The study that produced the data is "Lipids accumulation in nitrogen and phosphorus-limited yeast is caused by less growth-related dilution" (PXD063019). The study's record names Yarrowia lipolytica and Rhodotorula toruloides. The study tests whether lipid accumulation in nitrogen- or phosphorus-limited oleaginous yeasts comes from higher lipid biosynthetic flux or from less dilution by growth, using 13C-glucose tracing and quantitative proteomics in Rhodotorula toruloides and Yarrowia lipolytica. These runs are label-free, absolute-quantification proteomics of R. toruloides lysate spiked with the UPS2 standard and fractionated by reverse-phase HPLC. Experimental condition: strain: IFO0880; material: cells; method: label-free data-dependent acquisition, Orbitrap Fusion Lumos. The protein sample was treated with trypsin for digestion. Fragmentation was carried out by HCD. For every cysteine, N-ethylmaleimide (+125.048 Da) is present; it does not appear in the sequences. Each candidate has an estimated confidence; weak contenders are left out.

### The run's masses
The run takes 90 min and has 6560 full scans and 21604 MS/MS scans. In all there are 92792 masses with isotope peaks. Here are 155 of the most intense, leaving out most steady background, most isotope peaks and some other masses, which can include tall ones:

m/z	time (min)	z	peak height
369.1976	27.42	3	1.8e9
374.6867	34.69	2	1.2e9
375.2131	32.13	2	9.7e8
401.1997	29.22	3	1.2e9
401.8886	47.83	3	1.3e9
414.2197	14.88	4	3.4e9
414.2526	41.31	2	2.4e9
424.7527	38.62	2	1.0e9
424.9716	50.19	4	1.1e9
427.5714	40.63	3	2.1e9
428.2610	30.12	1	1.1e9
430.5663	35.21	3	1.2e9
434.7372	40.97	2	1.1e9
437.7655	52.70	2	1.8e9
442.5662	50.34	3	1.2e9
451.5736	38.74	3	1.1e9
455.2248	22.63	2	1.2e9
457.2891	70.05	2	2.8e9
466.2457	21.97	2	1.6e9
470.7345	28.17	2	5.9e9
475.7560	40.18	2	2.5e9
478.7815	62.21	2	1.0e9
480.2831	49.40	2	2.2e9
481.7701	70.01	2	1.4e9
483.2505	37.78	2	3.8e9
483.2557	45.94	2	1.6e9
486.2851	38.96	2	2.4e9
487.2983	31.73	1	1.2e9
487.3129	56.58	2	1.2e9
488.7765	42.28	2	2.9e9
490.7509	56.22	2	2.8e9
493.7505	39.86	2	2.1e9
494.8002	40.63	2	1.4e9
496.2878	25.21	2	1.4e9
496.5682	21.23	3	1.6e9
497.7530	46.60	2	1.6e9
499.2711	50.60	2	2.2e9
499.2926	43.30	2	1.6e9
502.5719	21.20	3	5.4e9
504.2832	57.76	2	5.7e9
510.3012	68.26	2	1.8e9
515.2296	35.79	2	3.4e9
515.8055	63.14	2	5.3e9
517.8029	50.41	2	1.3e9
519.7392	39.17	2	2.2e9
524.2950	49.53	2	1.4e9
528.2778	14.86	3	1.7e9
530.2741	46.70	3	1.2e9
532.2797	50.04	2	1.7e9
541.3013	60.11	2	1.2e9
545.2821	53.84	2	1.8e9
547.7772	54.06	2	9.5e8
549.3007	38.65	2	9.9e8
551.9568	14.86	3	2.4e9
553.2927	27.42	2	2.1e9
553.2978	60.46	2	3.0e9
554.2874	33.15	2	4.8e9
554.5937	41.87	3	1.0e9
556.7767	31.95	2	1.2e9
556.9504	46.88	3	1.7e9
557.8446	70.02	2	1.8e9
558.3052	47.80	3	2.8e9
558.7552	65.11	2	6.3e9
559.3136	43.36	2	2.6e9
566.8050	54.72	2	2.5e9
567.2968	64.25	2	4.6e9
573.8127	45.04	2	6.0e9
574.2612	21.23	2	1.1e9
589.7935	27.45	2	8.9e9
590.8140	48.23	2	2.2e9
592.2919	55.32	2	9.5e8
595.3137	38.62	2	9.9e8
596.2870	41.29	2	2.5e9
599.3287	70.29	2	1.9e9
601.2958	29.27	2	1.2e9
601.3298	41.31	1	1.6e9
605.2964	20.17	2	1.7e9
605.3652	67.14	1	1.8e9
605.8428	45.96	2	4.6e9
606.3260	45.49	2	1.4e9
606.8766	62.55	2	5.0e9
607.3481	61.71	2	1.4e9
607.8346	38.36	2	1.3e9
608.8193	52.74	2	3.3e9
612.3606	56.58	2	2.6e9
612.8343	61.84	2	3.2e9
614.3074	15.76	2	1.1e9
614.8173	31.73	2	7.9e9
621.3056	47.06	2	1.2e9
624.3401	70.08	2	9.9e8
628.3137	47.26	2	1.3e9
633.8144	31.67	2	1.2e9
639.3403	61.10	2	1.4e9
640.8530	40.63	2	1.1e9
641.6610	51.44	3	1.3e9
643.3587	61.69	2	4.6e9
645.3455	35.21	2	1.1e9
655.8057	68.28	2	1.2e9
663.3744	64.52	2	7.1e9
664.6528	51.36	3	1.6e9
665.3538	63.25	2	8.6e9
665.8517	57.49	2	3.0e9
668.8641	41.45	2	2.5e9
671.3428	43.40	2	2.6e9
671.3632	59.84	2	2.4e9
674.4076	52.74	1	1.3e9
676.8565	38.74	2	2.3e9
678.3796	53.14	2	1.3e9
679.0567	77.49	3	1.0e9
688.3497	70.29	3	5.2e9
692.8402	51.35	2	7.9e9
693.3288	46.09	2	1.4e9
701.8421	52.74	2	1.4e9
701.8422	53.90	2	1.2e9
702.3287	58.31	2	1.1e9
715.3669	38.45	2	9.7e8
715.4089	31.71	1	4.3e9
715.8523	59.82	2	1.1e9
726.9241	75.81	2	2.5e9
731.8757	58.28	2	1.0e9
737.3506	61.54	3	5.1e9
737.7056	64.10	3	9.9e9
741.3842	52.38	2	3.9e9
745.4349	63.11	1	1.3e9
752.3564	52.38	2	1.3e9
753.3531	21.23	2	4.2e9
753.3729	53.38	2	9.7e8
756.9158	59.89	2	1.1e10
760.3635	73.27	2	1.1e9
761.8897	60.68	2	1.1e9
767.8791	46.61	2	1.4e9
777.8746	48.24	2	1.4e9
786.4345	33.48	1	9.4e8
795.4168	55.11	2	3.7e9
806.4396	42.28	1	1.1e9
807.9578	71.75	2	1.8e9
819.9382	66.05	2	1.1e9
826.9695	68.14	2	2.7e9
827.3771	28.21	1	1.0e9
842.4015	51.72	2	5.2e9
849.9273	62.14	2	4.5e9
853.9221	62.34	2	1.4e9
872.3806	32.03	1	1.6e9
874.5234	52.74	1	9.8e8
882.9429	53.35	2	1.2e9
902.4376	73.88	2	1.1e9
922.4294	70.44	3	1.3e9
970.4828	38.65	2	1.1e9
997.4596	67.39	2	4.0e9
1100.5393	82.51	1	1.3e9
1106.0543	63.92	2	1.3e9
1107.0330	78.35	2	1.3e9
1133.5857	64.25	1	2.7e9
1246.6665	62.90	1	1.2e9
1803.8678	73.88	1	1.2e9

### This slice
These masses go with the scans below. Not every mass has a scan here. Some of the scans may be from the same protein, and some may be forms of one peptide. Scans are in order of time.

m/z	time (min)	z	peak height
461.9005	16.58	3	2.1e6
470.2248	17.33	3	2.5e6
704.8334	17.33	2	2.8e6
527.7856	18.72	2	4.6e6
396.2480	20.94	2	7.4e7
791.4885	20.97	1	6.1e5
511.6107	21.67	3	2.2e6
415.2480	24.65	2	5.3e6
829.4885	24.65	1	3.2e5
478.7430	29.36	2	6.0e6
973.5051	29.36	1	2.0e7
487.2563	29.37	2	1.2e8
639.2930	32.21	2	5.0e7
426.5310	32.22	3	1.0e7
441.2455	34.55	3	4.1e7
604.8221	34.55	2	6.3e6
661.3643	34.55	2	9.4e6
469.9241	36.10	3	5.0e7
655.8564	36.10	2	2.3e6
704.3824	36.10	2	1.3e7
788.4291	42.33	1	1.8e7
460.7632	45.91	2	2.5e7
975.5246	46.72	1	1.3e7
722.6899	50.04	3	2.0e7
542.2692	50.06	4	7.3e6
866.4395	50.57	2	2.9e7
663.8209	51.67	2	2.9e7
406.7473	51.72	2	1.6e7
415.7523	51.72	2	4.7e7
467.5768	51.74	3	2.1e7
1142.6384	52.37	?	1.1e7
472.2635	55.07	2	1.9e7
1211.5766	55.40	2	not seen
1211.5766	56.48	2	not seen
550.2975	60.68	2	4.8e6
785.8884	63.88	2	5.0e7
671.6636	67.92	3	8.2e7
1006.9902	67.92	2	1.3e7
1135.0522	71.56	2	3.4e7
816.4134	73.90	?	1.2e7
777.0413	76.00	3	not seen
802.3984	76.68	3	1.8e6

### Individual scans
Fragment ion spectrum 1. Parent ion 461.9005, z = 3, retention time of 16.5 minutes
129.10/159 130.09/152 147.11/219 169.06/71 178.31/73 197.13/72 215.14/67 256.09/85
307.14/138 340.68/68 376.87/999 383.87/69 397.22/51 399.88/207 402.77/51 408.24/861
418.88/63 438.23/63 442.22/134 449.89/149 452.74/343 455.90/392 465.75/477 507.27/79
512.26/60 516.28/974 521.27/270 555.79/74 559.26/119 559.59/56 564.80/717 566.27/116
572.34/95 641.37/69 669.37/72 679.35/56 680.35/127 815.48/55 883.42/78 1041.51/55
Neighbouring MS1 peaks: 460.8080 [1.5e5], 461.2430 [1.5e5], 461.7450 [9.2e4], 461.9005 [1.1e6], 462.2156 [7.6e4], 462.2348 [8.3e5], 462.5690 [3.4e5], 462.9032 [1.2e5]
Sequences that fit: unknown

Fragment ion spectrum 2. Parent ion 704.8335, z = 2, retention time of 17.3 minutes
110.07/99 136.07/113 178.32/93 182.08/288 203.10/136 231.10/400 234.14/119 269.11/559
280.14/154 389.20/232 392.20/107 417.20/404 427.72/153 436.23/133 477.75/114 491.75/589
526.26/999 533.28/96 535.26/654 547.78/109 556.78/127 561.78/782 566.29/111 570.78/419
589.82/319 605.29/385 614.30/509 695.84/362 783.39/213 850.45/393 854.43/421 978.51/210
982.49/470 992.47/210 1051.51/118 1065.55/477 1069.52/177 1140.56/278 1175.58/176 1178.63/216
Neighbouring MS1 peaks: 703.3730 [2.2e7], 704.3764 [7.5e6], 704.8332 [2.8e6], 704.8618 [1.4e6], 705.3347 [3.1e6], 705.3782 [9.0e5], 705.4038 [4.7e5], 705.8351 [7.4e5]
Sequences that fit:
1. AAHHPPTAAQSASY: 99%
From: tRNA-splicing endonuclease subunit Sen34 (FGENESH: predicted gene_7.242, A0A0K3CLB9)
Marked peaks: 110.07 -> immonium H, 136.07 -> immonium Y, 182.08 -> y1, 269.11 -> y2, 280.14 -> b3, 389.20 -> a4, 392.20 -> b8^2, 417.20 -> b4, 427.72 -> b9^2, 491.75 -> b10^2, 526.26 -> b11-H2O^2, 535.26 -> b11^2, 561.78 -> b12-H2O^2, 566.29 -> int(PPTAAQ), 570.78 -> b12^2, 605.29 -> b13-H2O^2, 614.30 -> b13^2, 783.39 -> b8, 854.43 -> b9, 982.49 -> b10, 992.47 -> y10, 1051.51 -> b11-H2O, 1069.52 -> b11, 1140.56 -> b12

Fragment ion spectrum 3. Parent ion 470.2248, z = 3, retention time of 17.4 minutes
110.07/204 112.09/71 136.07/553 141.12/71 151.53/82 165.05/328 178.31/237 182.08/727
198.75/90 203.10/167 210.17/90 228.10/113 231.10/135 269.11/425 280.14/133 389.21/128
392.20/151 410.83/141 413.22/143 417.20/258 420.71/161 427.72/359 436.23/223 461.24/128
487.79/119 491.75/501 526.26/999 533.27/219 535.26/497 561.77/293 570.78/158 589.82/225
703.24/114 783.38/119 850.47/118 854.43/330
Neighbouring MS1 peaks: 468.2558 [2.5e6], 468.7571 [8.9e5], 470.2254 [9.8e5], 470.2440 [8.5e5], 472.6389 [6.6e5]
The same neutral mass as scan 2, at another charge and at about the same time. The peaks in common include that scan's b8^2, b9, b9^2, b10^2, b11^2, b12^2, y1 and y2.
Sequences that fit:
1. AAHHPPTAAQSASY: 99%
From: tRNA-splicing endonuclease subunit Sen34 (FGENESH: predicted gene_7.242, A0A0K3CLB9)
Marked peaks: 110.07 -> immonium H, 136.07 -> immonium Y, 182.08 -> y1, 269.11 -> y2, 280.14 -> b3, 389.21 -> a4, 392.20 -> b8^2, 417.20 -> b4, 427.72 -> b9^2, 491.75 -> b10^2, 526.26 -> b11-H2O^2, 535.26 -> b11^2, 561.77 -> b12-H2O^2, 570.78 -> b12^2, 854.43 -> b9

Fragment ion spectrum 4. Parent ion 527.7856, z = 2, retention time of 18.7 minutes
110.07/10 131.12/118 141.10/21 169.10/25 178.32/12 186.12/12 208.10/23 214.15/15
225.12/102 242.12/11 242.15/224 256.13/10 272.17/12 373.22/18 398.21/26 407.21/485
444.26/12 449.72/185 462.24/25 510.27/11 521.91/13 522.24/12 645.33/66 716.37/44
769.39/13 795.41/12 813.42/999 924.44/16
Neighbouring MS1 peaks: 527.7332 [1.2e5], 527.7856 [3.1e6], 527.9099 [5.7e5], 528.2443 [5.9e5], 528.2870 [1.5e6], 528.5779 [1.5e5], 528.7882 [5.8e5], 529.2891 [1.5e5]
Sequences that fit:
1. LQPASNATPR: 99%
From: BY PROTMAP: gi|472581160|gb|EMS18909.1| nuclear pore complex protein Nup214 [Rhodosporidium toruloides NP11] gi|647402806|emb|CDR49007.1| RHTO0S22e01134g1_1 [Rhodosporidium toruloides] (FGENESH: predicted gene_15.166, A0A0K3CN15)
Marked peaks: 141.10 -> int(PA-CO), 169.10 -> int(PA), 214.15 -> a2, 225.12 -> b2-NH3, 242.15 -> b2, 256.13 -> int(PAS), 272.17 -> y2, 373.22 -> y3, 398.21 -> y8-H2O^2, 407.21 -> y8^2, 444.26 -> y4, 462.24 -> y9-H2O^2, 645.33 -> y6, 716.37 -> y7, 795.41 -> y8-H2O, 813.42 -> y8

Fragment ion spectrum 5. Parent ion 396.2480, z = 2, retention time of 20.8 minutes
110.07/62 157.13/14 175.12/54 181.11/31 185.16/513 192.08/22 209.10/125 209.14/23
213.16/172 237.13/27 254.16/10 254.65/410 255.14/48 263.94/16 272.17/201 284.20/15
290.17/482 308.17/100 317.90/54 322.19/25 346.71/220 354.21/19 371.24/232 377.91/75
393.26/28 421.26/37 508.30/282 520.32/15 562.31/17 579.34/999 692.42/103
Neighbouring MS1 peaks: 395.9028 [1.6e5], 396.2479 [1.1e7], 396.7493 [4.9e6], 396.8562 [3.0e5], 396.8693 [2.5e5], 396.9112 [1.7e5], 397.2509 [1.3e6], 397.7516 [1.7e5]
Sequences that fit:
1. VIAHVPR: 99%
From: Aldehyde dehydrogenase (FGENESH: predicted gene_2.122, A0A0K3C8W2)
Marked peaks: 110.07 -> immonium H, 175.12 -> y1, 181.11 -> int(AH-CO), 185.16 -> a2, 209.10 -> int(AH), 209.14 -> int(HV-CO), 213.16 -> b2, 237.13 -> int(HV), 254.16 -> y2-H2O, 254.65 -> y4^2, 255.14 -> y2-NH3, 272.17 -> y2, 284.20 -> b3, 290.17 -> y5^2, 308.17 -> int(AHV), 322.19 -> int(IAH), 346.71 -> y6^2, 354.21 -> y3-NH3, 371.24 -> y3, 393.26 -> a4, 421.26 -> b4, 508.30 -> y4, 520.32 -> b5, 562.31 -> y5-NH3, 579.34 -> y5, 692.42 -> y6

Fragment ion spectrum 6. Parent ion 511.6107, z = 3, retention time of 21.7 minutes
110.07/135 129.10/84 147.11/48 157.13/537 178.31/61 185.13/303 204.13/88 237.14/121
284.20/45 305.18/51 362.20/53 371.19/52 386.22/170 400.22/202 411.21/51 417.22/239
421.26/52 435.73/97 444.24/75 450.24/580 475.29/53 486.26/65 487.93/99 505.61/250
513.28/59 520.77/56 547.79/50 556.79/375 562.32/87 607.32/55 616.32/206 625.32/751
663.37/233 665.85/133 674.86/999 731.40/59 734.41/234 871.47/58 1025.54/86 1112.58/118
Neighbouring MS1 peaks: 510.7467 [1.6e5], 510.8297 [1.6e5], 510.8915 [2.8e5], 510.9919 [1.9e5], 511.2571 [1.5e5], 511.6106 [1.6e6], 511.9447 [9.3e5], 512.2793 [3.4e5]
Sequences that fit:
1. AIVHSGPHATSLGTGK: 99%
From: SGF29 tudor-like domain-domain containing protein (AAT19DRAFT_13439, A0A2T0AEJ1)
Marked peaks: 110.07 -> immonium H, 129.10 -> y1-H2O, 147.11 -> y1, 157.13 -> a2, 185.13 -> b2, 204.13 -> y2, 237.14 -> int(VH), 284.20 -> b3, 305.18 -> y3, 362.20 -> y4, 400.22 -> b8^2, 417.22 -> y13^3, 421.26 -> b4, 435.73 -> b9^2, 450.24 -> y14^3, 475.29 -> y5, 486.26 -> b10^2, 487.93 -> y15^3, 505.61 -> p-H2O^3, 513.28 -> y11^2, 520.77 -> b11-H2O^2, 547.79 -> y12-H2O^2, 556.79 -> y12^2, 562.32 -> y6, 616.32 -> y13-H2O^2, 625.32 -> y13^2, 663.37 -> y7, 665.85 -> y14-H2O^2, 674.86 -> y14^2, 731.40 -> y15^2, 734.41 -> y8, 871.47 -> y9, 1025.54 -> y11, 1112.58 -> y12

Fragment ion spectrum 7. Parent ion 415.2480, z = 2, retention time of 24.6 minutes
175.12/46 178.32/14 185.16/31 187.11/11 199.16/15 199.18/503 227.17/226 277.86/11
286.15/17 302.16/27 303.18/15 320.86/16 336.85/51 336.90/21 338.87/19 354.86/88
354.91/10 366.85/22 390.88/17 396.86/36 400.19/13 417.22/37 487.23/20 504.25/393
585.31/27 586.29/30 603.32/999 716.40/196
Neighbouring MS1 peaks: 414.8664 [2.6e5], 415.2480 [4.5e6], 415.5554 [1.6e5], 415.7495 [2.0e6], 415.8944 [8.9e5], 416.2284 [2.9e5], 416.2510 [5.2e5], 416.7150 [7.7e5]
Sequences that fit:
1. LLVSNQR: 99%
From: tRNA-splicing endonuclease subunit Sen34 (FGENESH: predicted gene_7.242, A0A0K3CLB9)
Marked peaks: 175.12 -> y1, 187.11 -> int(VS), 199.18 -> a2, 227.17 -> b2, 286.15 -> y2-NH3, 302.16 -> y5^2, 303.18 -> y2, 400.19 -> y3-NH3, 417.22 -> y3, 487.23 -> y4-NH3, 504.25 -> y4, 585.31 -> y5-H2O, 586.29 -> y5-NH3, 603.32 -> y5, 716.40 -> y6

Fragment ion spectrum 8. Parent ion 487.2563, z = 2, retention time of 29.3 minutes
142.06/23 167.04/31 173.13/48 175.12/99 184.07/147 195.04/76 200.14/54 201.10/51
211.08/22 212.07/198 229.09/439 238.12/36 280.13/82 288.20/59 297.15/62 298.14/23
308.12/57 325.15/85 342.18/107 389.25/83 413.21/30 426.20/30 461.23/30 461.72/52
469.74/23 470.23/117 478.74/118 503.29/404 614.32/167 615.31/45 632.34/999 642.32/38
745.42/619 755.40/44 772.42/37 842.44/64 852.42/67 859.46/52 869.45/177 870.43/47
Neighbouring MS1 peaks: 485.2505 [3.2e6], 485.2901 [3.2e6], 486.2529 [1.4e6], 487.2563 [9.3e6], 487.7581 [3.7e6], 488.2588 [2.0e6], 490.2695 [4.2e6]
Sequences that fit:
1. NNIENTLR: 99%
From: Prefoldin (FGENESH: predicted gene_1.473, A0A0K3C7F7)
Marked peaks: 175.12 -> y1, 201.10 -> a2, 211.08 -> b2-H2O, 212.07 -> b2-NH3, 229.09 -> b2, 288.20 -> y2, 325.15 -> b3-NH3, 342.18 -> b3, 389.25 -> y3, 478.74 -> p-NH3^2, 503.29 -> y4, 614.32 -> y5-H2O, 615.31 -> y5-NH3, 632.34 -> y5, 745.42 -> y6, 842.44 -> y7-NH3, 859.46 -> y7

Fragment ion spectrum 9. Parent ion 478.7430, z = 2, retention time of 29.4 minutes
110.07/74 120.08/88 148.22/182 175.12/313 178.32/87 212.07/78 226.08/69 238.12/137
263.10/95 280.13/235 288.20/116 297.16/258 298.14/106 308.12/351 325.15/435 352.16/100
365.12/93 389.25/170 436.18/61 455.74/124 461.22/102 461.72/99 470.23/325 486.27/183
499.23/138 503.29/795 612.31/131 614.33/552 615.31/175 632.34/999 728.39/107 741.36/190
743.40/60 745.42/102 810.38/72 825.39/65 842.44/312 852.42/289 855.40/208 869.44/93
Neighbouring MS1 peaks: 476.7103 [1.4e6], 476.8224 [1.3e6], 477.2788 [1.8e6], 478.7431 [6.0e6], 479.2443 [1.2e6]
Sequences that fit:
1. NN[Ammonia-loss]IENTLR: 50%
2. N[Ammonia-loss]NIENTLR: 25%
3. none of these: 25%
Too few site-determining ions to place the modification firmly.
From: Prefoldin (FGENESH: predicted gene_1.473, A0A0K3C7F7), if the peptide is right
Marked peaks (best match): 175.12 -> y1, 212.07 -> b2, 288.20 -> y2, 297.16 -> a3, 308.12 -> b3-NH3, 325.15 -> b3, 389.25 -> y3, 436.18 -> b4-H2O, 470.23 -> p-NH3^2, 486.27 -> y4-NH3, 503.29 -> y4, 614.33 -> y5-H2O, 615.31 -> y5-NH3, 632.34 -> y5, 728.39 -> y6-NH3, 745.42 -> y6, 842.44 -> y7

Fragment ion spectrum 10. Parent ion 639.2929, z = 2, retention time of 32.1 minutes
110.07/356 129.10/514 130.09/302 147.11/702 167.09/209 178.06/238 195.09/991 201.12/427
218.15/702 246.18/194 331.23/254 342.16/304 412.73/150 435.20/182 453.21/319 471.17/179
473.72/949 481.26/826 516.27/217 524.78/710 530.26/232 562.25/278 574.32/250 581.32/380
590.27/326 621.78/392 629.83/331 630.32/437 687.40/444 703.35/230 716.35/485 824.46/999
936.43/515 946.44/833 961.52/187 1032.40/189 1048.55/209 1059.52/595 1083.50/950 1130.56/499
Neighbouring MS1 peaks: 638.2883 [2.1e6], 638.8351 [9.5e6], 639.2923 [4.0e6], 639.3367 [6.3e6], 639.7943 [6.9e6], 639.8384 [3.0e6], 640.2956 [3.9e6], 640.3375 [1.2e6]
Sequences that fit:
1. GHFGYPEEDVK: 99%
From: Ca3427-like PBP 2 domain-containing protein (AAT19DRAFT_11243, A0A2S9ZXM1)
Marked peaks: 110.07 -> immonium H, 129.10 -> y1-H2O, 130.09 -> y1-NH3, 147.11 -> y1, 167.09 -> a2, 195.09 -> b2, 246.18 -> y2, 342.16 -> b3, 471.17 -> int(PEED), 716.35 -> y6, 936.43 -> y8, 1032.40 -> b9, 1083.50 -> y9
Likely co-fragmented peptide: DLSHHLNEIAK (2+), giving 218.15 -> y2, 331.23 -> y3, 453.21 -> b4, 574.32 -> y5, 590.27 -> b5, 687.40 -> y6, 703.35 -> b6, 824.46 -> y7, 946.44 -> b8, 961.52 -> y8, 1048.55 -> y9, 1059.52 -> b9, 1130.56 -> b10

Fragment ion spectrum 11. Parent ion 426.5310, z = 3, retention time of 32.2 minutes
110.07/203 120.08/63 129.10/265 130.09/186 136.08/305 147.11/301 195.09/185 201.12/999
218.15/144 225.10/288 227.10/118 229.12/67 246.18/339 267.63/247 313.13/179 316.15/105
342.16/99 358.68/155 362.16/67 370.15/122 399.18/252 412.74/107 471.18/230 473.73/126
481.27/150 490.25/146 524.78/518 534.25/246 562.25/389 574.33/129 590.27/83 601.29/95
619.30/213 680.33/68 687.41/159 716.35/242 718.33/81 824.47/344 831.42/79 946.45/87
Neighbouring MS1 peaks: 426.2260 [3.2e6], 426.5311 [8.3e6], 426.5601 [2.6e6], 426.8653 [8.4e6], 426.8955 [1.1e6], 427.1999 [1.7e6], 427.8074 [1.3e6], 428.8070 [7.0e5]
Same neutral mass as scan 10, at another charge and at about the same time. The peaks in common include that scan's b2, b3, y1, y2 and y6.
Sequences that fit:
1. GHFGYPEEDVK: 99%
From: Ca3427-like PBP 2 domain-containing protein (AAT19DRAFT_11243, A0A2S9ZXM1)
Marked peaks: 110.07 -> immonium H, 120.08 -> immonium F, 129.10 -> y1-H2O, 130.09 -> y1-NH3, 136.08 -> immonium Y, 147.11 -> y1, 195.09 -> b2, 246.18 -> y2, 342.16 -> b3, 358.68 -> y6^2, 399.18 -> b4, 471.18 -> int(PEED), 490.25 -> y4, 534.25 -> a5, 562.25 -> b5, 601.29 -> y5-H2O, 619.30 -> y5, 716.35 -> y6
Likely co-fragmented peptide: DLSHHLNEIAK (3+), giving 218.15 -> y2, 229.12 -> b2, 316.15 -> b3, 574.33 -> y5, 590.27 -> b5, 687.41 -> y6, 824.47 -> y7, 946.45 -> b8

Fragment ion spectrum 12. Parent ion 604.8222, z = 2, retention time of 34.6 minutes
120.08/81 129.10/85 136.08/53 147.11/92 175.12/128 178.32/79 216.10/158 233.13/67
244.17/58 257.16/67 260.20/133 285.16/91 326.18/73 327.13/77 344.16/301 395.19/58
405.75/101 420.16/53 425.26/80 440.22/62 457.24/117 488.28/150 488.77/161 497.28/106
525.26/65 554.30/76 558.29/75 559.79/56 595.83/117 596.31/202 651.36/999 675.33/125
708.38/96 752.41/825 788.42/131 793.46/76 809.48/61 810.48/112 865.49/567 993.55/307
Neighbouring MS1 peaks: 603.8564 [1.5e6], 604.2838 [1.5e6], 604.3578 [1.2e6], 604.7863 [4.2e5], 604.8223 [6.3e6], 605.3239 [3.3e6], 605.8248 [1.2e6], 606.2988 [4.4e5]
Sequences that fit:
1. TNQLTPEHIR: 99%
From: BY PROTMAP: gi|472587012|gb|EMS24511.1| dihydroorotase [Rhodosporidium toruloides NP11] gi|647394803|emb|CDR36037.1| RHTO0S01e12794g1_1 [Rhodosporidium toruloides] (FGENESH: predicted gene_2.338, A0A0K3C8W9)
Marked peaks: 175.12 -> y1, 216.10 -> b2, 326.18 -> y5^2, 327.13 -> b3-NH3, 344.16 -> b3, 425.26 -> y3, 440.22 -> b4-NH3, 457.24 -> b4, 488.28 -> y8-H2O^2, 488.77 -> y8-NH3^2, 497.28 -> y8^2, 554.30 -> y4, 558.29 -> b5, 596.31 -> p-NH3^2, 651.36 -> y5, 752.41 -> y6, 865.49 -> y7, 993.55 -> y8

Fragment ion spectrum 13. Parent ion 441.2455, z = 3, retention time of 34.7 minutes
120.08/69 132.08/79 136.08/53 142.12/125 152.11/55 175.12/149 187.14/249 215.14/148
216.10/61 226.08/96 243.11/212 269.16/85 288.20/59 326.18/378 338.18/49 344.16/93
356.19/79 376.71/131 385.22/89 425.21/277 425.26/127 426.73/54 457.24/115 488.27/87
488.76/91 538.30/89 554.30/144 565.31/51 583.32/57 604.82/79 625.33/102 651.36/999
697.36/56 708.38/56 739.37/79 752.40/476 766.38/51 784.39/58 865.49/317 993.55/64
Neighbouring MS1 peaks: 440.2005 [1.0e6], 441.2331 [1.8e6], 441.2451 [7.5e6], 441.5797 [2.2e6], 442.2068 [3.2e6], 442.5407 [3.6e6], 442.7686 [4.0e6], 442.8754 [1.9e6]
Against scan 12, the neutral mass is about 113.08 Da heavier. The two peak together, so the shorter may have broken off the longer in the ion source. Shared peaks include scan 12's y1, y3, y4, y5, y5^2, y6, y7 and y8. Moved by the same mass: that scan's b3 to 457.24 (b4 here).
Sequences that fit:
1. LTNQLTPEHIR: 99%
From: BY PROTMAP: gi|472587012|gb|EMS24511.1| dihydroorotase [Rhodosporidium toruloides NP11] gi|647394803|emb|CDR36037.1| RHTO0S01e12794g1_1 [Rhodosporidium toruloides] (FGENESH: predicted gene_2.338, A0A0K3C8W9)
Marked peaks: 175.12 -> y1, 187.14 -> a2, 215.14 -> b2, 216.10 -> int(TN), 243.11 -> int(NQ), 288.20 -> y2, 326.18 -> y5^2, 344.16 -> int(TNQ), 356.19 -> int(NQL), 376.71 -> y6^2, 425.26 -> y3, 457.24 -> b4, 488.27 -> y8-H2O^2, 488.76 -> y8-NH3^2, 554.30 -> y4, 565.31 -> b10-H2O^2, 604.82 -> y10^2, 651.36 -> y5, 752.40 -> y6, 865.49 -> y7, 993.55 -> y8

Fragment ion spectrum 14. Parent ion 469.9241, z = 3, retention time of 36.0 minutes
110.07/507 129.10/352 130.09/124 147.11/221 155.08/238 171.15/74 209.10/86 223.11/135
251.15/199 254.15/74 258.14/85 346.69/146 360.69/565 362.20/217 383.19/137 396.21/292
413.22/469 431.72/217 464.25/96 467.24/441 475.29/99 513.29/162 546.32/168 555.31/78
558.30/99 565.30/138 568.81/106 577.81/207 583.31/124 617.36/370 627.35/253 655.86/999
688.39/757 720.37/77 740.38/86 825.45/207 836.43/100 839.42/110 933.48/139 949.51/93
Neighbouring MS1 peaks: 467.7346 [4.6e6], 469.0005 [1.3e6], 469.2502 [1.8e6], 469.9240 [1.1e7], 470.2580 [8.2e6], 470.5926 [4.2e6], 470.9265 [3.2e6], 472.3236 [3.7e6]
Sequences that fit:
1. PGVESLHAAAISQK: 99%
From: BY PROTMAP: gi|472581160|gb|EMS18909.1| nuclear pore complex protein Nup214 [Rhodosporidium toruloides NP11] gi|647402806|emb|CDR49007.1| RHTO0S22e01134g1_1 [Rhodosporidium toruloides] (FGENESH: predicted gene_15.166, A0A0K3CN15)
Marked peaks: 110.07 -> immonium H, 129.10 -> y1-H2O, 130.09 -> y1-NH3, 147.11 -> y1, 155.08 -> b2, 209.10 -> int(HA), 251.15 -> int(LH), 254.15 -> b3, 258.14 -> y2-NH3, 360.69 -> b7^2, 362.20 -> y3, 383.19 -> b4, 396.21 -> b8^2, 431.72 -> b9^2, 464.25 -> p-NH3^3, 467.24 -> b10^2, 475.29 -> y4, 513.29 -> y10^2, 546.32 -> y5, 555.31 -> a6, 558.30 -> b12-H2O^2, 565.30 -> b6-H2O, 568.81 -> y11-H2O^2, 577.81 -> y11^2, 583.31 -> b6, 617.36 -> y6, 627.35 -> y12^2, 655.86 -> y13^2, 720.37 -> b7, 825.45 -> y8, 933.48 -> b10

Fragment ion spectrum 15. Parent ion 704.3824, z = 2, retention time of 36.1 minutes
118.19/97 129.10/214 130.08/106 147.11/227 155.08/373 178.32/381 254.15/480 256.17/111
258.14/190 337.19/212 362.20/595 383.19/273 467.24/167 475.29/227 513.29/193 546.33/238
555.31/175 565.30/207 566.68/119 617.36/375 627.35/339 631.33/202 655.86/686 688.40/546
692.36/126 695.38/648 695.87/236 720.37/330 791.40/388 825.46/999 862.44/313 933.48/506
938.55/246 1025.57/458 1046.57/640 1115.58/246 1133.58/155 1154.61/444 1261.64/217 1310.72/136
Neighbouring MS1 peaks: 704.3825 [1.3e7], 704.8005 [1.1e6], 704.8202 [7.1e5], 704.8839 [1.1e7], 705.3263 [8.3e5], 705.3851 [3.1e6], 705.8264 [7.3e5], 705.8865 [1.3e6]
The same neutral mass as scan 14, in a different charge state and at about the same time. Recurring here: that scan's y3, y4, y5, y6, y8, y10^2, y12^2 and y13^2.
Sequences that fit:
1. PGVESLHAAAISQK: 99%
From: BY PROTMAP: gi|472581160|gb|EMS18909.1| nuclear pore complex protein Nup214 [Rhodosporidium toruloides NP11] gi|647402806|emb|CDR49007.1| RHTO0S22e01134g1_1 [Rhodosporidium toruloides] (FGENESH: predicted gene_15.166, A0A0K3CN15)
Marked peaks: 129.10 -> y1-H2O, 130.08 -> y1-NH3, 147.11 -> y1, 155.08 -> b2, 254.15 -> b3, 256.17 -> int(AAI), 258.14 -> y2-NH3, 362.20 -> y3, 383.19 -> b4, 467.24 -> b10^2, 475.29 -> y4, 513.29 -> y10^2, 546.33 -> y5, 565.30 -> b6-H2O, 617.36 -> y6, 627.35 -> y12^2, 631.33 -> b13^2, 655.86 -> y13^2, 688.40 -> y7, 695.38 -> p-H2O^2, 695.87 -> p-NH3^2, 720.37 -> b7, 791.40 -> b8, 825.46 -> y8, 862.44 -> b9, 933.48 -> b10, 938.55 -> y9, 1025.57 -> y10, 1046.57 -> b11, 1115.58 -> b12-H2O, 1133.58 -> b12, 1154.61 -> y11, 1261.64 -> b13, 1310.72 -> y13

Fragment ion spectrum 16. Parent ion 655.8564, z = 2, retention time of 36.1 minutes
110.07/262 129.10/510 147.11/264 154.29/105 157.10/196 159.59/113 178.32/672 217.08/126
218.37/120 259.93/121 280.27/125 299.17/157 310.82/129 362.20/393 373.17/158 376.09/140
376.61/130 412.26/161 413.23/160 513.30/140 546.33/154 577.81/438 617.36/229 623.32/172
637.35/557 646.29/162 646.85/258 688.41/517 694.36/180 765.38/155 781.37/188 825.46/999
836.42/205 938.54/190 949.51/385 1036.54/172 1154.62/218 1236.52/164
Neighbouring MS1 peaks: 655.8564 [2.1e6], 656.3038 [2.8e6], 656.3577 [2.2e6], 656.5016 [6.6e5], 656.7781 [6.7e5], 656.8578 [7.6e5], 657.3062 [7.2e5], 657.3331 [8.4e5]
Against scan 15, this peptide measures about 97.05 Da lighter. The two peak together, so the shorter may have broken off the longer in the ion source. The peaks in common include that scan's y3, y5, y6, y7, y8, y9, y10^2 and y11. Moved by the same mass: that scan's b3 to 157.10 (b2 here), b7 to 623.32 (b6 here), b8 to 694.36 (b7 here), b9 to 765.38 (b8 here), b10 to 836.42 (b9 here).
Sequences that fit:
1. GVESLHAAAISQK: 99%
From: BY PROTMAP: gi|472581160|gb|EMS18909.1| nuclear pore complex protein Nup214 [Rhodosporidium toruloides NP11] gi|647402806|emb|CDR49007.1| RHTO0S22e01134g1_1 [Rhodosporidium toruloides] (FGENESH: predicted gene_15.166, A0A0K3CN15)
Marked peaks: 110.07 -> immonium H, 129.10 -> a2, 147.11 -> y1, 157.10 -> b2, 217.08 -> int(ES), 362.20 -> y3, 373.17 -> b4, 413.23 -> y8^2, 513.30 -> y10^2, 546.33 -> y5, 577.81 -> y11^2, 617.36 -> y6, 623.32 -> b6, 646.85 -> p-H2O^2, 688.41 -> y7, 694.36 -> b7, 765.38 -> b8, 825.46 -> y8, 836.42 -> b9, 938.54 -> y9, 949.51 -> b10, 1036.54 -> b11, 1154.62 -> y11

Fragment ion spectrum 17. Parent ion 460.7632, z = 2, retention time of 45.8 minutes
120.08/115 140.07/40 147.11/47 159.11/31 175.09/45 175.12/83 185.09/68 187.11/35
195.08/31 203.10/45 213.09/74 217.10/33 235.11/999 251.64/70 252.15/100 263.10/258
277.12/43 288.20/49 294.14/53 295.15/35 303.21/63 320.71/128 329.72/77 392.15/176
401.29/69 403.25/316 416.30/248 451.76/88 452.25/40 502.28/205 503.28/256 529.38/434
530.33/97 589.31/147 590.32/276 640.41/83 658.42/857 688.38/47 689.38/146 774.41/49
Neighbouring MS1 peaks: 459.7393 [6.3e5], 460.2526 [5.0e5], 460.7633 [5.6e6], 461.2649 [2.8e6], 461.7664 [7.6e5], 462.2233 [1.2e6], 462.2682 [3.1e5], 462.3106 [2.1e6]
Sequences that fit:
1. DFEILRK: 85%
2. DFEKLLR: 5%
Different peptides fit this precursor.
From: BY PROTMAP: gi|472581160|gb|EMS18909.1| nuclear pore complex protein Nup214 [Rhodosporidium toruloides NP11] gi|647402806|emb|CDR49007.1| RHTO0S22e01134g1_1 [Rhodosporidium toruloides] (FGENESH: predicted gene_15.166, A0A0K3CN15)
Marked peaks (best match): 120.08 -> immonium F, 147.11 -> y1, 235.11 -> a2, 263.10 -> b2, 277.12 -> int(FE), 303.21 -> y2, 320.71 -> y5-H2O^2, 329.72 -> y5^2, 392.15 -> b3, 403.25 -> y6^2, 416.30 -> y3, 451.76 -> p-H2O^2, 452.25 -> p-NH3^2, 503.28 -> int(FEIL), 529.38 -> y4, 640.41 -> y5-H2O, 658.42 -> y5, 774.41 -> b6

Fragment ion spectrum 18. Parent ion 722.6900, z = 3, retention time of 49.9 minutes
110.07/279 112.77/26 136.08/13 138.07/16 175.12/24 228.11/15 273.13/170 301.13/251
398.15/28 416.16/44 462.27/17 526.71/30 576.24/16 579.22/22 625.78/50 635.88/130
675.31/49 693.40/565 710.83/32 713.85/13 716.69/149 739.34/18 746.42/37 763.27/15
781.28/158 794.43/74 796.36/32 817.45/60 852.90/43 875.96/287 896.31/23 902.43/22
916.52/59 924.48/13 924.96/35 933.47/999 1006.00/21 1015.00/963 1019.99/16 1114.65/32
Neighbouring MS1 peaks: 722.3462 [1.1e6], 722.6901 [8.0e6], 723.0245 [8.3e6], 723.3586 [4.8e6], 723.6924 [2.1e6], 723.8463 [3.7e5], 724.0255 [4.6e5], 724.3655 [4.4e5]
Sequences that fit:
1. HYDYSDDRVVVAGNLVTSR: 99%
From: D-lactate dehydratase (FGENESH: predicted gene_1.512, A0A0K3CBY2)
Marked peaks: 110.07 -> immonium H, 136.08 -> immonium Y, 175.12 -> y1, 273.13 -> a2, 301.13 -> b2, 398.15 -> b3-H2O, 416.16 -> b3, 462.27 -> y4, 526.71 -> b8^2, 576.24 -> b9^2, 579.22 -> b4, 625.78 -> b10^2, 635.88 -> y12^2, 675.31 -> b11^2, 693.40 -> y13^2, 710.83 -> b12^2, 716.69 -> p-H2O^3, 739.34 -> b13^2, 746.42 -> y7, 763.27 -> b6-H2O, 781.28 -> b6, 794.43 -> y15^2, 796.36 -> b14^2, 817.45 -> y8, 852.90 -> b15^2, 875.96 -> y16^2, 896.31 -> b7, 902.43 -> b16^2, 916.52 -> y9, 924.96 -> y17-NH3^2, 933.47 -> y17^2, 1006.00 -> y18-H2O^2, 1015.00 -> y18^2, 1114.65 -> y11

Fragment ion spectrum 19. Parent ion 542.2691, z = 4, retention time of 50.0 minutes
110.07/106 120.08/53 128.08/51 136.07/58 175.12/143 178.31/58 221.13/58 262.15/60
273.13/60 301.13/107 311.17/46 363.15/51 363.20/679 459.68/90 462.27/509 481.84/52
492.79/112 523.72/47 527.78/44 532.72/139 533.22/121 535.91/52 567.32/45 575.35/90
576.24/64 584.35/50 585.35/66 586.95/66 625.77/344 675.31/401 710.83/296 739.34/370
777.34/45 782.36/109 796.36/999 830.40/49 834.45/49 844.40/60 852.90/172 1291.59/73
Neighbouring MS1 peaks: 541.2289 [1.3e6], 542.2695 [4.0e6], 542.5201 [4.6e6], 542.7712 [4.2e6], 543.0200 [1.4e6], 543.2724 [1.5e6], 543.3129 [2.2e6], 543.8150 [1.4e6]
The same neutral mass as scan 18, in a different charge state and at about the same time. Shared peaks include that scan's b10^2, b11^2, b12^2, b13^2, b14^2, b15^2, y1 and y4.
Sequences that fit:
1. HYDYSDDRVVVAGNLVTSR: 99%
From: D-lactate dehydratase (FGENESH: predicted gene_1.512, A0A0K3CBY2)
Marked peaks: 110.07 -> immonium H, 136.07 -> immonium Y, 175.12 -> y1, 262.15 -> y2, 273.13 -> a2, 301.13 -> b2, 363.20 -> y3, 462.27 -> y4, 575.35 -> y5, 576.24 -> b9^2, 625.77 -> b10^2, 675.31 -> b11^2, 710.83 -> b12^2, 739.34 -> b13^2, 796.36 -> b14^2, 852.90 -> b15^2

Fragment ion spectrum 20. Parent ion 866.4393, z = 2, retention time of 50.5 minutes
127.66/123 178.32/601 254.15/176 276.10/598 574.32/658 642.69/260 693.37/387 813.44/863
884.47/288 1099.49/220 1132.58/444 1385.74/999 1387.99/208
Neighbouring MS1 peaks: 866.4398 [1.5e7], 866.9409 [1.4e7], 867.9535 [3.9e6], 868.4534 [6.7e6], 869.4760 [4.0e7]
Sequences that fit:
1. GM[Oxidation]AAPGVTFAPAAPGTATK: 90%
From: D-lactate dehydratase (FGENESH: predicted gene_1.512, A0A0K3CBY2)
Marked peaks: 254.15 -> int(PGV), 276.10 -> b3, 574.32 -> y6, 693.37 -> y15^2, 813.44 -> y9, 1385.74 -> y15

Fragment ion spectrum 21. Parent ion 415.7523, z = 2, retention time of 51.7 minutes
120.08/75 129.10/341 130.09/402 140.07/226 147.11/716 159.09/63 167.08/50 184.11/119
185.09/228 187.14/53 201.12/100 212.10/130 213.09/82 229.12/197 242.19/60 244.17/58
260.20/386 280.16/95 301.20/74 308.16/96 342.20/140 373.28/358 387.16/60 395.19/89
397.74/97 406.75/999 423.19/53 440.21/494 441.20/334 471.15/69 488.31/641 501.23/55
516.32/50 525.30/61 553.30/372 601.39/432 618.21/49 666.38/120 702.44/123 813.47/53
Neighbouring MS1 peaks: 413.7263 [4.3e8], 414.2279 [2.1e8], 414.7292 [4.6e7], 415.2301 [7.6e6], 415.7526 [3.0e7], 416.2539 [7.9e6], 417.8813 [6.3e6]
Sequences that fit:
1. QTLDLLK: 99%
From: BY PROTMAP: gi|472583513|gb|EMS21146.1| nuclear export factor [Rhodosporidium toruloides NP11] gi|647396875|emb|CDR39524.1| RHTO0S04e06040g1_1 [Rhodosporidium toruloides] (FGENESH: predicted gene_1.251, A0A0K3C7G2)
Marked peaks: 129.10 -> y1-H2O, 130.09 -> y1-NH3, 147.11 -> y1, 201.12 -> int(LD-CO), 212.10 -> b2-H2O, 213.09 -> b2-NH3, 229.12 -> int(LD), 242.19 -> y2-H2O, 260.20 -> y2, 301.20 -> y5^2, 342.20 -> int(LDL), 373.28 -> y3, 406.75 -> p-H2O^2, 440.21 -> b4-H2O, 441.20 -> b4-NH3, 488.31 -> y4, 553.30 -> b5-H2O, 601.39 -> y5, 666.38 -> b6-H2O, 702.44 -> y6

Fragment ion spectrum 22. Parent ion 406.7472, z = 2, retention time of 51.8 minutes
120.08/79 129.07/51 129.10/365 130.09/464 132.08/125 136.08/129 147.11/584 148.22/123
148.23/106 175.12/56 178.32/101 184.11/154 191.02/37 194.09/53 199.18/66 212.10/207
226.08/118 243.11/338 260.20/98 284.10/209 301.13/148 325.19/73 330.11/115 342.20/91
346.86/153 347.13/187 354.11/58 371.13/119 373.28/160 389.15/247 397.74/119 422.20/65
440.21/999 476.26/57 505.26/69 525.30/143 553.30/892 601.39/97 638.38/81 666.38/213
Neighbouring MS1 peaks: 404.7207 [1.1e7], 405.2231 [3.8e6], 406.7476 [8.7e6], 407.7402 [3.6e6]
Relative to scan 21, the neutral mass is about 18.01 Da lighter. Recurring here: that scan's y1, y2, y3 and y5.
Sequences that fit:
1. QT[Dehydrated]LDLLK: 85%
2. none of these: 15%
From: BY PROTMAP: gi|472583513|gb|EMS21146.1| nuclear export factor [Rhodosporidium toruloides NP11] gi|647396875|emb|CDR39524.1| RHTO0S04e06040g1_1 [Rhodosporidium toruloides] (FGENESH: predicted gene_1.251, A0A0K3C7G2)
Marked peaks: 129.10 -> y1-H2O, 130.09 -> y1-NH3, 147.11 -> y1, 184.11 -> a2, 194.09 -> b2-H2O, 212.10 -> b2, 260.20 -> y2, 325.19 -> b3, 342.20 -> int(LDL), 373.28 -> y3, 397.74 -> p-H2O^2, 440.21 -> b4, 525.30 -> a5, 553.30 -> b5, 601.39 -> y5, 666.38 -> b6

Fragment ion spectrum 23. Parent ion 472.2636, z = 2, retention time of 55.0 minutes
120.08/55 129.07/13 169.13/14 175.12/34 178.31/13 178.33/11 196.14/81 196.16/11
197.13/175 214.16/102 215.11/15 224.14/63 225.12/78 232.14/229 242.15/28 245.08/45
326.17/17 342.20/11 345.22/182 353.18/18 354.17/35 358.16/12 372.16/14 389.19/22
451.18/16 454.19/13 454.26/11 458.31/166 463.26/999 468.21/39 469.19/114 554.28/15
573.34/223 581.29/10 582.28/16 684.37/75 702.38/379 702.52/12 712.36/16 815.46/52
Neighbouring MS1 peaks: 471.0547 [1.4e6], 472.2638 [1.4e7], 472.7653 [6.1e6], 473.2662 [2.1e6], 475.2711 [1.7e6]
Sequences that fit:
1. QLEDLLGR: 99%
From: BY PROTMAP: gi|472581805|gb|EMS19520.1| actin polymerization protein [Rhodosporidium toruloides NP11] (FGENESH: predicted gene_15.44, A0A0K3CQD3)
Marked peaks: 175.12 -> y1, 214.16 -> a2, 215.11 -> y2-NH3, 224.14 -> b2-H2O, 225.12 -> b2-NH3, 232.14 -> y2, 242.15 -> b2, 245.08 -> int(ED), 345.22 -> y3, 353.18 -> b3-H2O, 354.17 -> b3-NH3, 358.16 -> int(LED), 458.31 -> y4, 463.26 -> p-H2O^2, 468.21 -> b4-H2O, 469.19 -> b4-NH3, 573.34 -> y5, 581.29 -> b5-H2O, 582.28 -> b5-NH3, 684.37 -> y6-H2O, 702.38 -> y6, 815.46 -> y7

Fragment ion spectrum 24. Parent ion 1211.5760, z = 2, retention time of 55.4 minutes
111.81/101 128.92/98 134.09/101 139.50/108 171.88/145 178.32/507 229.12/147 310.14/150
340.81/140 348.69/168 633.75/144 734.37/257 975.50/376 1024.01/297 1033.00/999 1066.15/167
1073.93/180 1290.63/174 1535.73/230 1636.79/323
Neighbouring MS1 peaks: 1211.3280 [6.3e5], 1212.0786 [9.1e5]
Sequences that fit:
1. DLEPTETTGTSTDVGAIEATSAGAK: 90%
From: Proteophosphoglycan ppg4 (FGENESH: predicted gene_1.740, A0A0K3C5E0)
Marked peaks: 229.12 -> b2, 734.37 -> y8, 975.50 -> y11, 1024.01 -> y22-H2O^2, 1033.00 -> y22^2, 1290.63 -> y14, 1535.73 -> y17, 1636.79 -> y18

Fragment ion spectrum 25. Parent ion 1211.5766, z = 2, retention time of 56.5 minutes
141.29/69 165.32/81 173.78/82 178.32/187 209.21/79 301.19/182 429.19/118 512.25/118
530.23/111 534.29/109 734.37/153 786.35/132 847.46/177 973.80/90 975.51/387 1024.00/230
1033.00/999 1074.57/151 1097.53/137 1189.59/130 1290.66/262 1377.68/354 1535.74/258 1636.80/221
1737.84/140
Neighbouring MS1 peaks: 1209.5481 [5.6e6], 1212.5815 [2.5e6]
The same precursor as scan 24. Shared peaks include that scan's y8, y11, y14, y17, y18 and y22^2.
Sequences that fit:
1. DLEPTETTGTSTDVGAIEATSAGAK: 99%
From: Proteophosphoglycan ppg4 (FGENESH: predicted gene_1.740, A0A0K3C5E0)
Marked peaks: 534.29 -> y6, 734.37 -> y8, 786.35 -> b7, 847.46 -> y9, 975.51 -> y11, 1024.00 -> y22-H2O^2, 1033.00 -> y22^2, 1074.57 -> y12, 1097.53 -> y23^2, 1189.59 -> y13, 1290.66 -> y14, 1377.68 -> y15, 1535.74 -> y17, 1636.80 -> y18, 1737.84 -> y19

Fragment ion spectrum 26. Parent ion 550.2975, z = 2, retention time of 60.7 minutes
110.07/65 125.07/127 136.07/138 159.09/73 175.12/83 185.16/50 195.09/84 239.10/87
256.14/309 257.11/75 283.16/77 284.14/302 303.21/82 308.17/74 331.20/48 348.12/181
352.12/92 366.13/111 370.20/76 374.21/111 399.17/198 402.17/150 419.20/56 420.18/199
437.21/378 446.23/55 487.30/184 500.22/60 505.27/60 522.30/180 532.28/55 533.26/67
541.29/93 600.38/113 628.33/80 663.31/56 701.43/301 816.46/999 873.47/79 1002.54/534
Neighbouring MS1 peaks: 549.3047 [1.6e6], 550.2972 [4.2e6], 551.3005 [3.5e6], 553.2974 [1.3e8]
Sequences that fit:
1. PWDTLLAQR: 99%
From: DUF726-domain-containing protein (AAT19DRAFT_9565, A0A2T0A2J8)
Marked peaks: 159.09 -> immonium W, 175.12 -> y1, 256.14 -> a2, 284.14 -> b2, 374.21 -> y3, 399.17 -> b3, 487.30 -> y4, 500.22 -> b4, 541.29 -> p-H2O^2, 600.38 -> y5, 701.43 -> y6, 816.46 -> y7, 1002.54 -> y8

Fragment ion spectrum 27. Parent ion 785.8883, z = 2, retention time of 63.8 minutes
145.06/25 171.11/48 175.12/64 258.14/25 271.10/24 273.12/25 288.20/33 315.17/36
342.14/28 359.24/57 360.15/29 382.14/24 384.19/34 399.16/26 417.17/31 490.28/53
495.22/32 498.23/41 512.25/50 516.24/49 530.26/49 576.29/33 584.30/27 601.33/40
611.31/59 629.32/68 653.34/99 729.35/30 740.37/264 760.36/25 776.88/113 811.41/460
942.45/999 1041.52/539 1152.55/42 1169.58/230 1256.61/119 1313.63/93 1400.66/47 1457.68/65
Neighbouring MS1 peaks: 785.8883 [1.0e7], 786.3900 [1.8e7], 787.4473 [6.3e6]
Sequences that fit:
1. IGSGSQVMASYMALR: 99%
From: Ca3427-like PBP 2 domain-containing protein (AAT19DRAFT_11243, A0A2S9ZXM1)
Marked peaks: 145.06 -> int(GS), 171.11 -> b2, 175.12 -> y1, 258.14 -> b3, 273.12 -> int(GSQ), 288.20 -> y2, 315.17 -> b4, 359.24 -> y3, 360.15 -> int(SGSQ), 384.19 -> b5-H2O, 490.28 -> y4, 512.25 -> b6-H2O, 530.26 -> b6, 576.29 -> y10-H2O^2, 601.33 -> a7, 611.31 -> b7-H2O, 629.32 -> b7, 653.34 -> y5, 729.35 -> y14^2, 740.37 -> y6, 760.36 -> b8, 776.88 -> p-H2O^2, 811.41 -> y7, 942.45 -> y8, 1041.52 -> y9, 1152.55 -> y10-NH3, 1169.58 -> y10, 1256.61 -> y11, 1313.63 -> y12, 1400.66 -> y13, 1457.68 -> y14

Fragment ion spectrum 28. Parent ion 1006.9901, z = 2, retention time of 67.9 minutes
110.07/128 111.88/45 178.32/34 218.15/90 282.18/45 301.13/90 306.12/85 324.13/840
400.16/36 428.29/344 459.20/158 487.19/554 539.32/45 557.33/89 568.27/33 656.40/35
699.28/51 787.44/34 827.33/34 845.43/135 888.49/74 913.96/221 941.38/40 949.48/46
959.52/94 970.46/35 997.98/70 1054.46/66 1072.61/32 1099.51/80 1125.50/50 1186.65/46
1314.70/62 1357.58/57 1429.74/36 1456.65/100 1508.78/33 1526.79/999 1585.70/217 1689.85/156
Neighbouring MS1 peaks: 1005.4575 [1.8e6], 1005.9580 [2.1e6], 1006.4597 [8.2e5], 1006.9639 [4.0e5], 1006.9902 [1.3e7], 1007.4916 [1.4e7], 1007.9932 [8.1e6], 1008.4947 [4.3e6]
Sequences that fit:
1. DAHYPDQNIATMVEPLAK: 99%
From: peptide-methionine (S)-S-oxide reductase (AAT19DRAFT_15902, A0A2T0A553)
Marked peaks: 110.07 -> immonium H, 218.15 -> y2, 282.18 -> int(PLA), 301.13 -> int(HY), 306.12 -> b3-H2O, 324.13 -> b3, 428.29 -> y4, 459.20 -> a4, 487.19 -> b4, 539.32 -> y5-H2O, 557.33 -> y5, 568.27 -> int(PDQNI), 656.40 -> y6, 699.28 -> b6, 787.44 -> y7, 827.33 -> b7, 845.43 -> y15^2, 888.49 -> y8, 913.96 -> y16^2, 941.38 -> b8, 949.48 -> y17^2, 959.52 -> y9, 997.98 -> p-H2O^2, 1054.46 -> b9, 1072.61 -> y10, 1125.50 -> b10, 1186.65 -> y11, 1314.70 -> y12, 1357.58 -> b12, 1429.74 -> y13, 1456.65 -> b13, 1508.78 -> y14-H2O, 1526.79 -> y14, 1585.70 -> b14, 1689.85 -> y15

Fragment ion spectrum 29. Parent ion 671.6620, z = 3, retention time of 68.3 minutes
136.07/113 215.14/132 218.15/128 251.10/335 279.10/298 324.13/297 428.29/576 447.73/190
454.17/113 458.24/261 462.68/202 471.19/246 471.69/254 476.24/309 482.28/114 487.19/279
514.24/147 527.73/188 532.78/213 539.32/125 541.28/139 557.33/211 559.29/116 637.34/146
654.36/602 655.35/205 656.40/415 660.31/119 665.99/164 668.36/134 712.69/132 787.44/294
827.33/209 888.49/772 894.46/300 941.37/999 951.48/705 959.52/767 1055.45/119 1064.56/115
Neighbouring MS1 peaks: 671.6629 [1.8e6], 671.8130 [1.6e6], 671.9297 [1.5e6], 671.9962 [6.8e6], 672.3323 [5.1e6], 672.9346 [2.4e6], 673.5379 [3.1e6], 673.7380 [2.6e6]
Same neutral mass as scan 28, in a different charge state and at about the same time. Shared peaks include that scan's b8, y2, y4, y5, y6, y7, y8 and y9.
Sequences that fit:
1. DAHYPDQNIATMVEPLAK: 99%
From: peptide-methionine (S)-S-oxide reductase (AAT19DRAFT_15902, A0A2T0A553)
Marked peaks: 136.07 -> immonium Y, 218.15 -> y2, 324.13 -> b3, 428.29 -> y4, 462.68 -> b8-NH3^2, 471.19 -> b8^2, 471.69 -> b8^2+i, 487.19 -> b4, 527.73 -> b9^2, 539.32 -> y5-H2O, 557.33 -> y5, 656.40 -> y6, 787.44 -> y7, 827.33 -> b7, 888.49 -> y8, 941.37 -> b8, 959.52 -> y9

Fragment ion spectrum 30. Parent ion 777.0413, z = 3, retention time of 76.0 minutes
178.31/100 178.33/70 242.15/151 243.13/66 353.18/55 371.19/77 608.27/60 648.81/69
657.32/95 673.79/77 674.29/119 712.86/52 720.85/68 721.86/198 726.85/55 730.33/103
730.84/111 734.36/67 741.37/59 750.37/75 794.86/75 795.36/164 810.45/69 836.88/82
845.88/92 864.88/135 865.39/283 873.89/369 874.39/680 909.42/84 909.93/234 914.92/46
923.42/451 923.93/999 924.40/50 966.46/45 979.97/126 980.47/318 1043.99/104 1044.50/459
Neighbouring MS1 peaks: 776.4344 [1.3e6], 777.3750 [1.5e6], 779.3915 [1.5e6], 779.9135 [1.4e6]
Sequences that fit: unidentified

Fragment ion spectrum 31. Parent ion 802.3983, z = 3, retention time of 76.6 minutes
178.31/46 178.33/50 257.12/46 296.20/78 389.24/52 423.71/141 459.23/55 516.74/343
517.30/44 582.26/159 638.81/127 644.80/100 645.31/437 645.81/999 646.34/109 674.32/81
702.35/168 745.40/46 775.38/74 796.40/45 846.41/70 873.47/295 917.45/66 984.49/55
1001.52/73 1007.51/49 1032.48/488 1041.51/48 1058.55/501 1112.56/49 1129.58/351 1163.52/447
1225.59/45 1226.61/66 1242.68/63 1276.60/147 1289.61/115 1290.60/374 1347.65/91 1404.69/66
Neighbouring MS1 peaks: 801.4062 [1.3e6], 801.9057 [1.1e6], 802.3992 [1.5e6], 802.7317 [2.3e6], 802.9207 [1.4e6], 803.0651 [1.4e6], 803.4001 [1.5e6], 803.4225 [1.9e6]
Sequences that fit:
1. RGSVM[Oxidation]DIAADMLAGQAGVEQLEK: 99%
From: BY PROTMAP: gi|472582131|gb|EMS19833.1| COPII-coated vesicle protein SurF4/Erv29 [Rhodosporidium toruloides NP11] gi|647394276|emb|CDR35504.1| RHTO0S01e00826g1_1 [Rhodosporidium toruloides] (FGENESH: predicted gene_10.316, A0A0K3CKY0)
Marked peaks: 257.12 -> int(AGQ), 389.24 -> y3, 423.71 -> b8^2, 459.23 -> b9^2, 516.74 -> b10^2, 517.30 -> y4, 582.26 -> b11^2, 638.81 -> b12^2, 646.34 -> y5, 674.32 -> b13^2, 702.35 -> y20^3, 775.38 -> b7, 796.40 -> p-H2O^3, 846.41 -> b8, 873.47 -> y8, 917.45 -> b9, 1001.52 -> y9, 1032.48 -> b10, 1041.51 -> y10-NH3, 1058.55 -> y10, 1112.56 -> y11-NH3, 1129.58 -> y11, 1163.52 -> b11, 1242.68 -> y12, 1276.60 -> b12

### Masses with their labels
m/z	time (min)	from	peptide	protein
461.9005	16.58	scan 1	unknown	-
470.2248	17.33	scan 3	AAHHPPTAAQSASY	tRNA-splicing endonuclease subunit Sen34 (A0A0K3CLB9)
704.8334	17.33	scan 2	AAHHPPTAAQSASY	tRNA-splicing endonuclease subunit Sen34 (A0A0K3CLB9)
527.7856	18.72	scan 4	LQPASNATPR	BY PROTMAP: gi|472581160|gb|EMS18909.1| nuclear pore complex protein Nup214 [Rhodosporidium toruloides NP11] gi|647402806|emb|CDR49007.1| RHTO0S22e01134g1_1 [Rhodosporidium toruloides] (A0A0K3CN15)
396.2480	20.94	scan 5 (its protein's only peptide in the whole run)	VIAHVPR	Aldehyde dehydrogenase (A0A0K3C8W2) (rests on one peptide)
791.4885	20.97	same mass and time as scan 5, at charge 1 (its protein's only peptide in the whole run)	VIAHVPR	Aldehyde dehydrogenase (A0A0K3C8W2) (rests on one peptide)
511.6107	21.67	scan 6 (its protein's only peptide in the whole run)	AIVHSGPHATSLGTGK	SGF29 tudor-like domain-domain containing protein (A0A2T0AEJ1) (rests on one peptide)
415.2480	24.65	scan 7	LLVSNQR	tRNA-splicing endonuclease subunit Sen34 (A0A0K3CLB9)
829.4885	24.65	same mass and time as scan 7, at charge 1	LLVSNQR	tRNA-splicing endonuclease subunit Sen34 (A0A0K3CLB9)
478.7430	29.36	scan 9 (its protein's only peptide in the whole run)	NN[Ammonia-loss]IENTLR (only a guess)	Prefoldin (A0A0K3C7F7), if the peptide is right (rests on one peptide)
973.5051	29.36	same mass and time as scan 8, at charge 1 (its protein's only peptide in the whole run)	NNIENTLR	Prefoldin (A0A0K3C7F7) (rests on one peptide)
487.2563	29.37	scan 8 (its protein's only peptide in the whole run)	NNIENTLR	Prefoldin (A0A0K3C7F7) (rests on one peptide)
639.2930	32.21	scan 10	GHFGYPEEDVK	Ca3427-like PBP 2 domain-containing protein (A0A2S9ZXM1)
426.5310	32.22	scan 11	GHFGYPEEDVK	Ca3427-like PBP 2 domain-containing protein (A0A2S9ZXM1)
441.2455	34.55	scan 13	LTNQLTPEHIR	BY PROTMAP: gi|472587012|gb|EMS24511.1| dihydroorotase [Rhodosporidium toruloides NP11] gi|647394803|emb|CDR36037.1| RHTO0S01e12794g1_1 [Rhodosporidium toruloides] (A0A0K3C8W9)
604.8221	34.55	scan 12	TNQLTPEHIR	BY PROTMAP: gi|472587012|gb|EMS24511.1| dihydroorotase [Rhodosporidium toruloides NP11] gi|647394803|emb|CDR36037.1| RHTO0S01e12794g1_1 [Rhodosporidium toruloides] (A0A0K3C8W9)
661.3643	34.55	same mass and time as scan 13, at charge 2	LTNQLTPEHIR	BY PROTMAP: gi|472587012|gb|EMS24511.1| dihydroorotase [Rhodosporidium toruloides NP11] gi|647394803|emb|CDR36037.1| RHTO0S01e12794g1_1 [Rhodosporidium toruloides] (A0A0K3C8W9)
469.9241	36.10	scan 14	PGVESLHAAAISQK	BY PROTMAP: gi|472581160|gb|EMS18909.1| nuclear pore complex protein Nup214 [Rhodosporidium toruloides NP11] gi|647402806|emb|CDR49007.1| RHTO0S22e01134g1_1 [Rhodosporidium toruloides] (A0A0K3CN15)
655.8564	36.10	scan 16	GVESLHAAAISQK	BY PROTMAP: gi|472581160|gb|EMS18909.1| nuclear pore complex protein Nup214 [Rhodosporidium toruloides NP11] gi|647402806|emb|CDR49007.1| RHTO0S22e01134g1_1 [Rhodosporidium toruloides] (A0A0K3CN15)
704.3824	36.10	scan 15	PGVESLHAAAISQK	BY PROTMAP: gi|472581160|gb|EMS18909.1| nuclear pore complex protein Nup214 [Rhodosporidium toruloides NP11] gi|647402806|emb|CDR49007.1| RHTO0S22e01134g1_1 [Rhodosporidium toruloides] (A0A0K3CN15)
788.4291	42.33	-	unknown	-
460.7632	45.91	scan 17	DFEILRK	BY PROTMAP: gi|472581160|gb|EMS18909.1| nuclear pore complex protein Nup214 [Rhodosporidium toruloides NP11] gi|647402806|emb|CDR49007.1| RHTO0S22e01134g1_1 [Rhodosporidium toruloides] (A0A0K3CN15)
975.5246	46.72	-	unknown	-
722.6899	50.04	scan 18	HYDYSDDRVVVAGNLVTSR	D-lactate dehydratase (A0A0K3CBY2)
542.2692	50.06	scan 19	HYDYSDDRVVVAGNLVTSR	D-lactate dehydratase (A0A0K3CBY2)
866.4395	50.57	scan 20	GM[Oxidation]AAPGVTFAPAAPGTATK	D-lactate dehydratase (A0A0K3CBY2)
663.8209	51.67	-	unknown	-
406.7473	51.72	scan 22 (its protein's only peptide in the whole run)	QT[Dehydrated]LDLLK	BY PROTMAP: gi|472583513|gb|EMS21146.1| nuclear export factor [Rhodosporidium toruloides NP11] gi|647396875|emb|CDR39524.1| RHTO0S04e06040g1_1 [Rhodosporidium toruloides] (A0A0K3C7G2) (rests on one peptide)
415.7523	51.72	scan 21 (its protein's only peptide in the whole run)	QTLDLLK	BY PROTMAP: gi|472583513|gb|EMS21146.1| nuclear export factor [Rhodosporidium toruloides NP11] gi|647396875|emb|CDR39524.1| RHTO0S04e06040g1_1 [Rhodosporidium toruloides] (A0A0K3C7G2) (rests on one peptide)
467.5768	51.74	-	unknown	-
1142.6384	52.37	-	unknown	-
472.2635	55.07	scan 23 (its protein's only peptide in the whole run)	QLEDLLGR	BY PROTMAP: gi|472581805|gb|EMS19520.1| actin polymerization protein [Rhodosporidium toruloides NP11] (A0A0K3CQD3) (rests on one peptide)
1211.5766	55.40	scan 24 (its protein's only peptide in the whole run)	DLEPTETTGTSTDVGAIEATSAGAK	Proteophosphoglycan ppg4 (A0A0K3C5E0) (rests on one peptide)
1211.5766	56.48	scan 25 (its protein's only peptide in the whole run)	DLEPTETTGTSTDVGAIEATSAGAK	Proteophosphoglycan ppg4 (A0A0K3C5E0) (rests on one peptide)
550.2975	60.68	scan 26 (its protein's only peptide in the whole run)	PWDTLLAQR	DUF726-domain-containing protein (A0A2T0A2J8) (rests on one peptide)
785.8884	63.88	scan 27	IGSGSQVMASYMALR	Ca3427-like PBP 2 domain-containing protein (A0A2S9ZXM1)
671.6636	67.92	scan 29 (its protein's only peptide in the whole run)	DAHYPDQNIATMVEPLAK	peptide-methionine (S)-S-oxide reductase (A0A2T0A553) (rests on one peptide)
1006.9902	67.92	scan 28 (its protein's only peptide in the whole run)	DAHYPDQNIATMVEPLAK	peptide-methionine (S)-S-oxide reductase (A0A2T0A553) (rests on one peptide)
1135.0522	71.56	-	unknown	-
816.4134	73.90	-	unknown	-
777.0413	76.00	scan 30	unknown	-
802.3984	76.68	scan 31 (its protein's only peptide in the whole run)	RGSVM[Oxidation]DIAADMLAGQAGVEQLEK	BY PROTMAP: gi|472582131|gb|EMS19833.1| COPII-coated vesicle protein SurF4/Erv29 [Rhodosporidium toruloides NP11] gi|647394276|emb|CDR35504.1| RHTO0S01e00826g1_1 [Rhodosporidium toruloides] (A0A0K3CKY0) (rests on one peptide)

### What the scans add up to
- Scans 2, 3 and 7: 2 peptides of tRNA-splicing endonuclease subunit Sen34 (FGENESH: predicted gene_7.242, A0A0K3CLB9). These scans cover residues 9-15 and 78-91 of its 346 residues.
- Scans 4, 14, 15, 16 and 17: 4 peptides of BY PROTMAP: gi|472581160|gb|EMS18909.1| nuclear pore complex protein Nup214 [Rhodosporidium toruloides NP11] gi|647402806|emb|CDR49007.1| RHTO0S22e01134g1_1 [Rhodosporidium toruloides] (FGENESH: predicted gene_15.166, A0A0K3CN15). These scans cover residues 1478-1484, 1535-1548 and 1673-1682 of its 2160 residues.
- Scans 10, 11 and 27: 2 peptides of Ca3427-like PBP 2 domain-containing protein (AAT19DRAFT_11243, A0A2S9ZXM1). These scans cover residues 173-187 and 299-309 of its 364 residues.
- Scans 12 and 13: 2 peptides of BY PROTMAP: gi|472587012|gb|EMS24511.1| dihydroorotase [Rhodosporidium toruloides NP11] gi|647394803|emb|CDR36037.1| RHTO0S01e12794g1_1 [Rhodosporidium toruloides] (FGENESH: predicted gene_2.338, A0A0K3C8W9). These scans cover residues 113-123 of its 410 residues.
- Scans 18, 19 and 20: 2 peptides of D-lactate dehydratase (FGENESH: predicted gene_1.512, A0A0K3CBY2). These scans cover residues 113-131 and 413-431 of its 462 residues.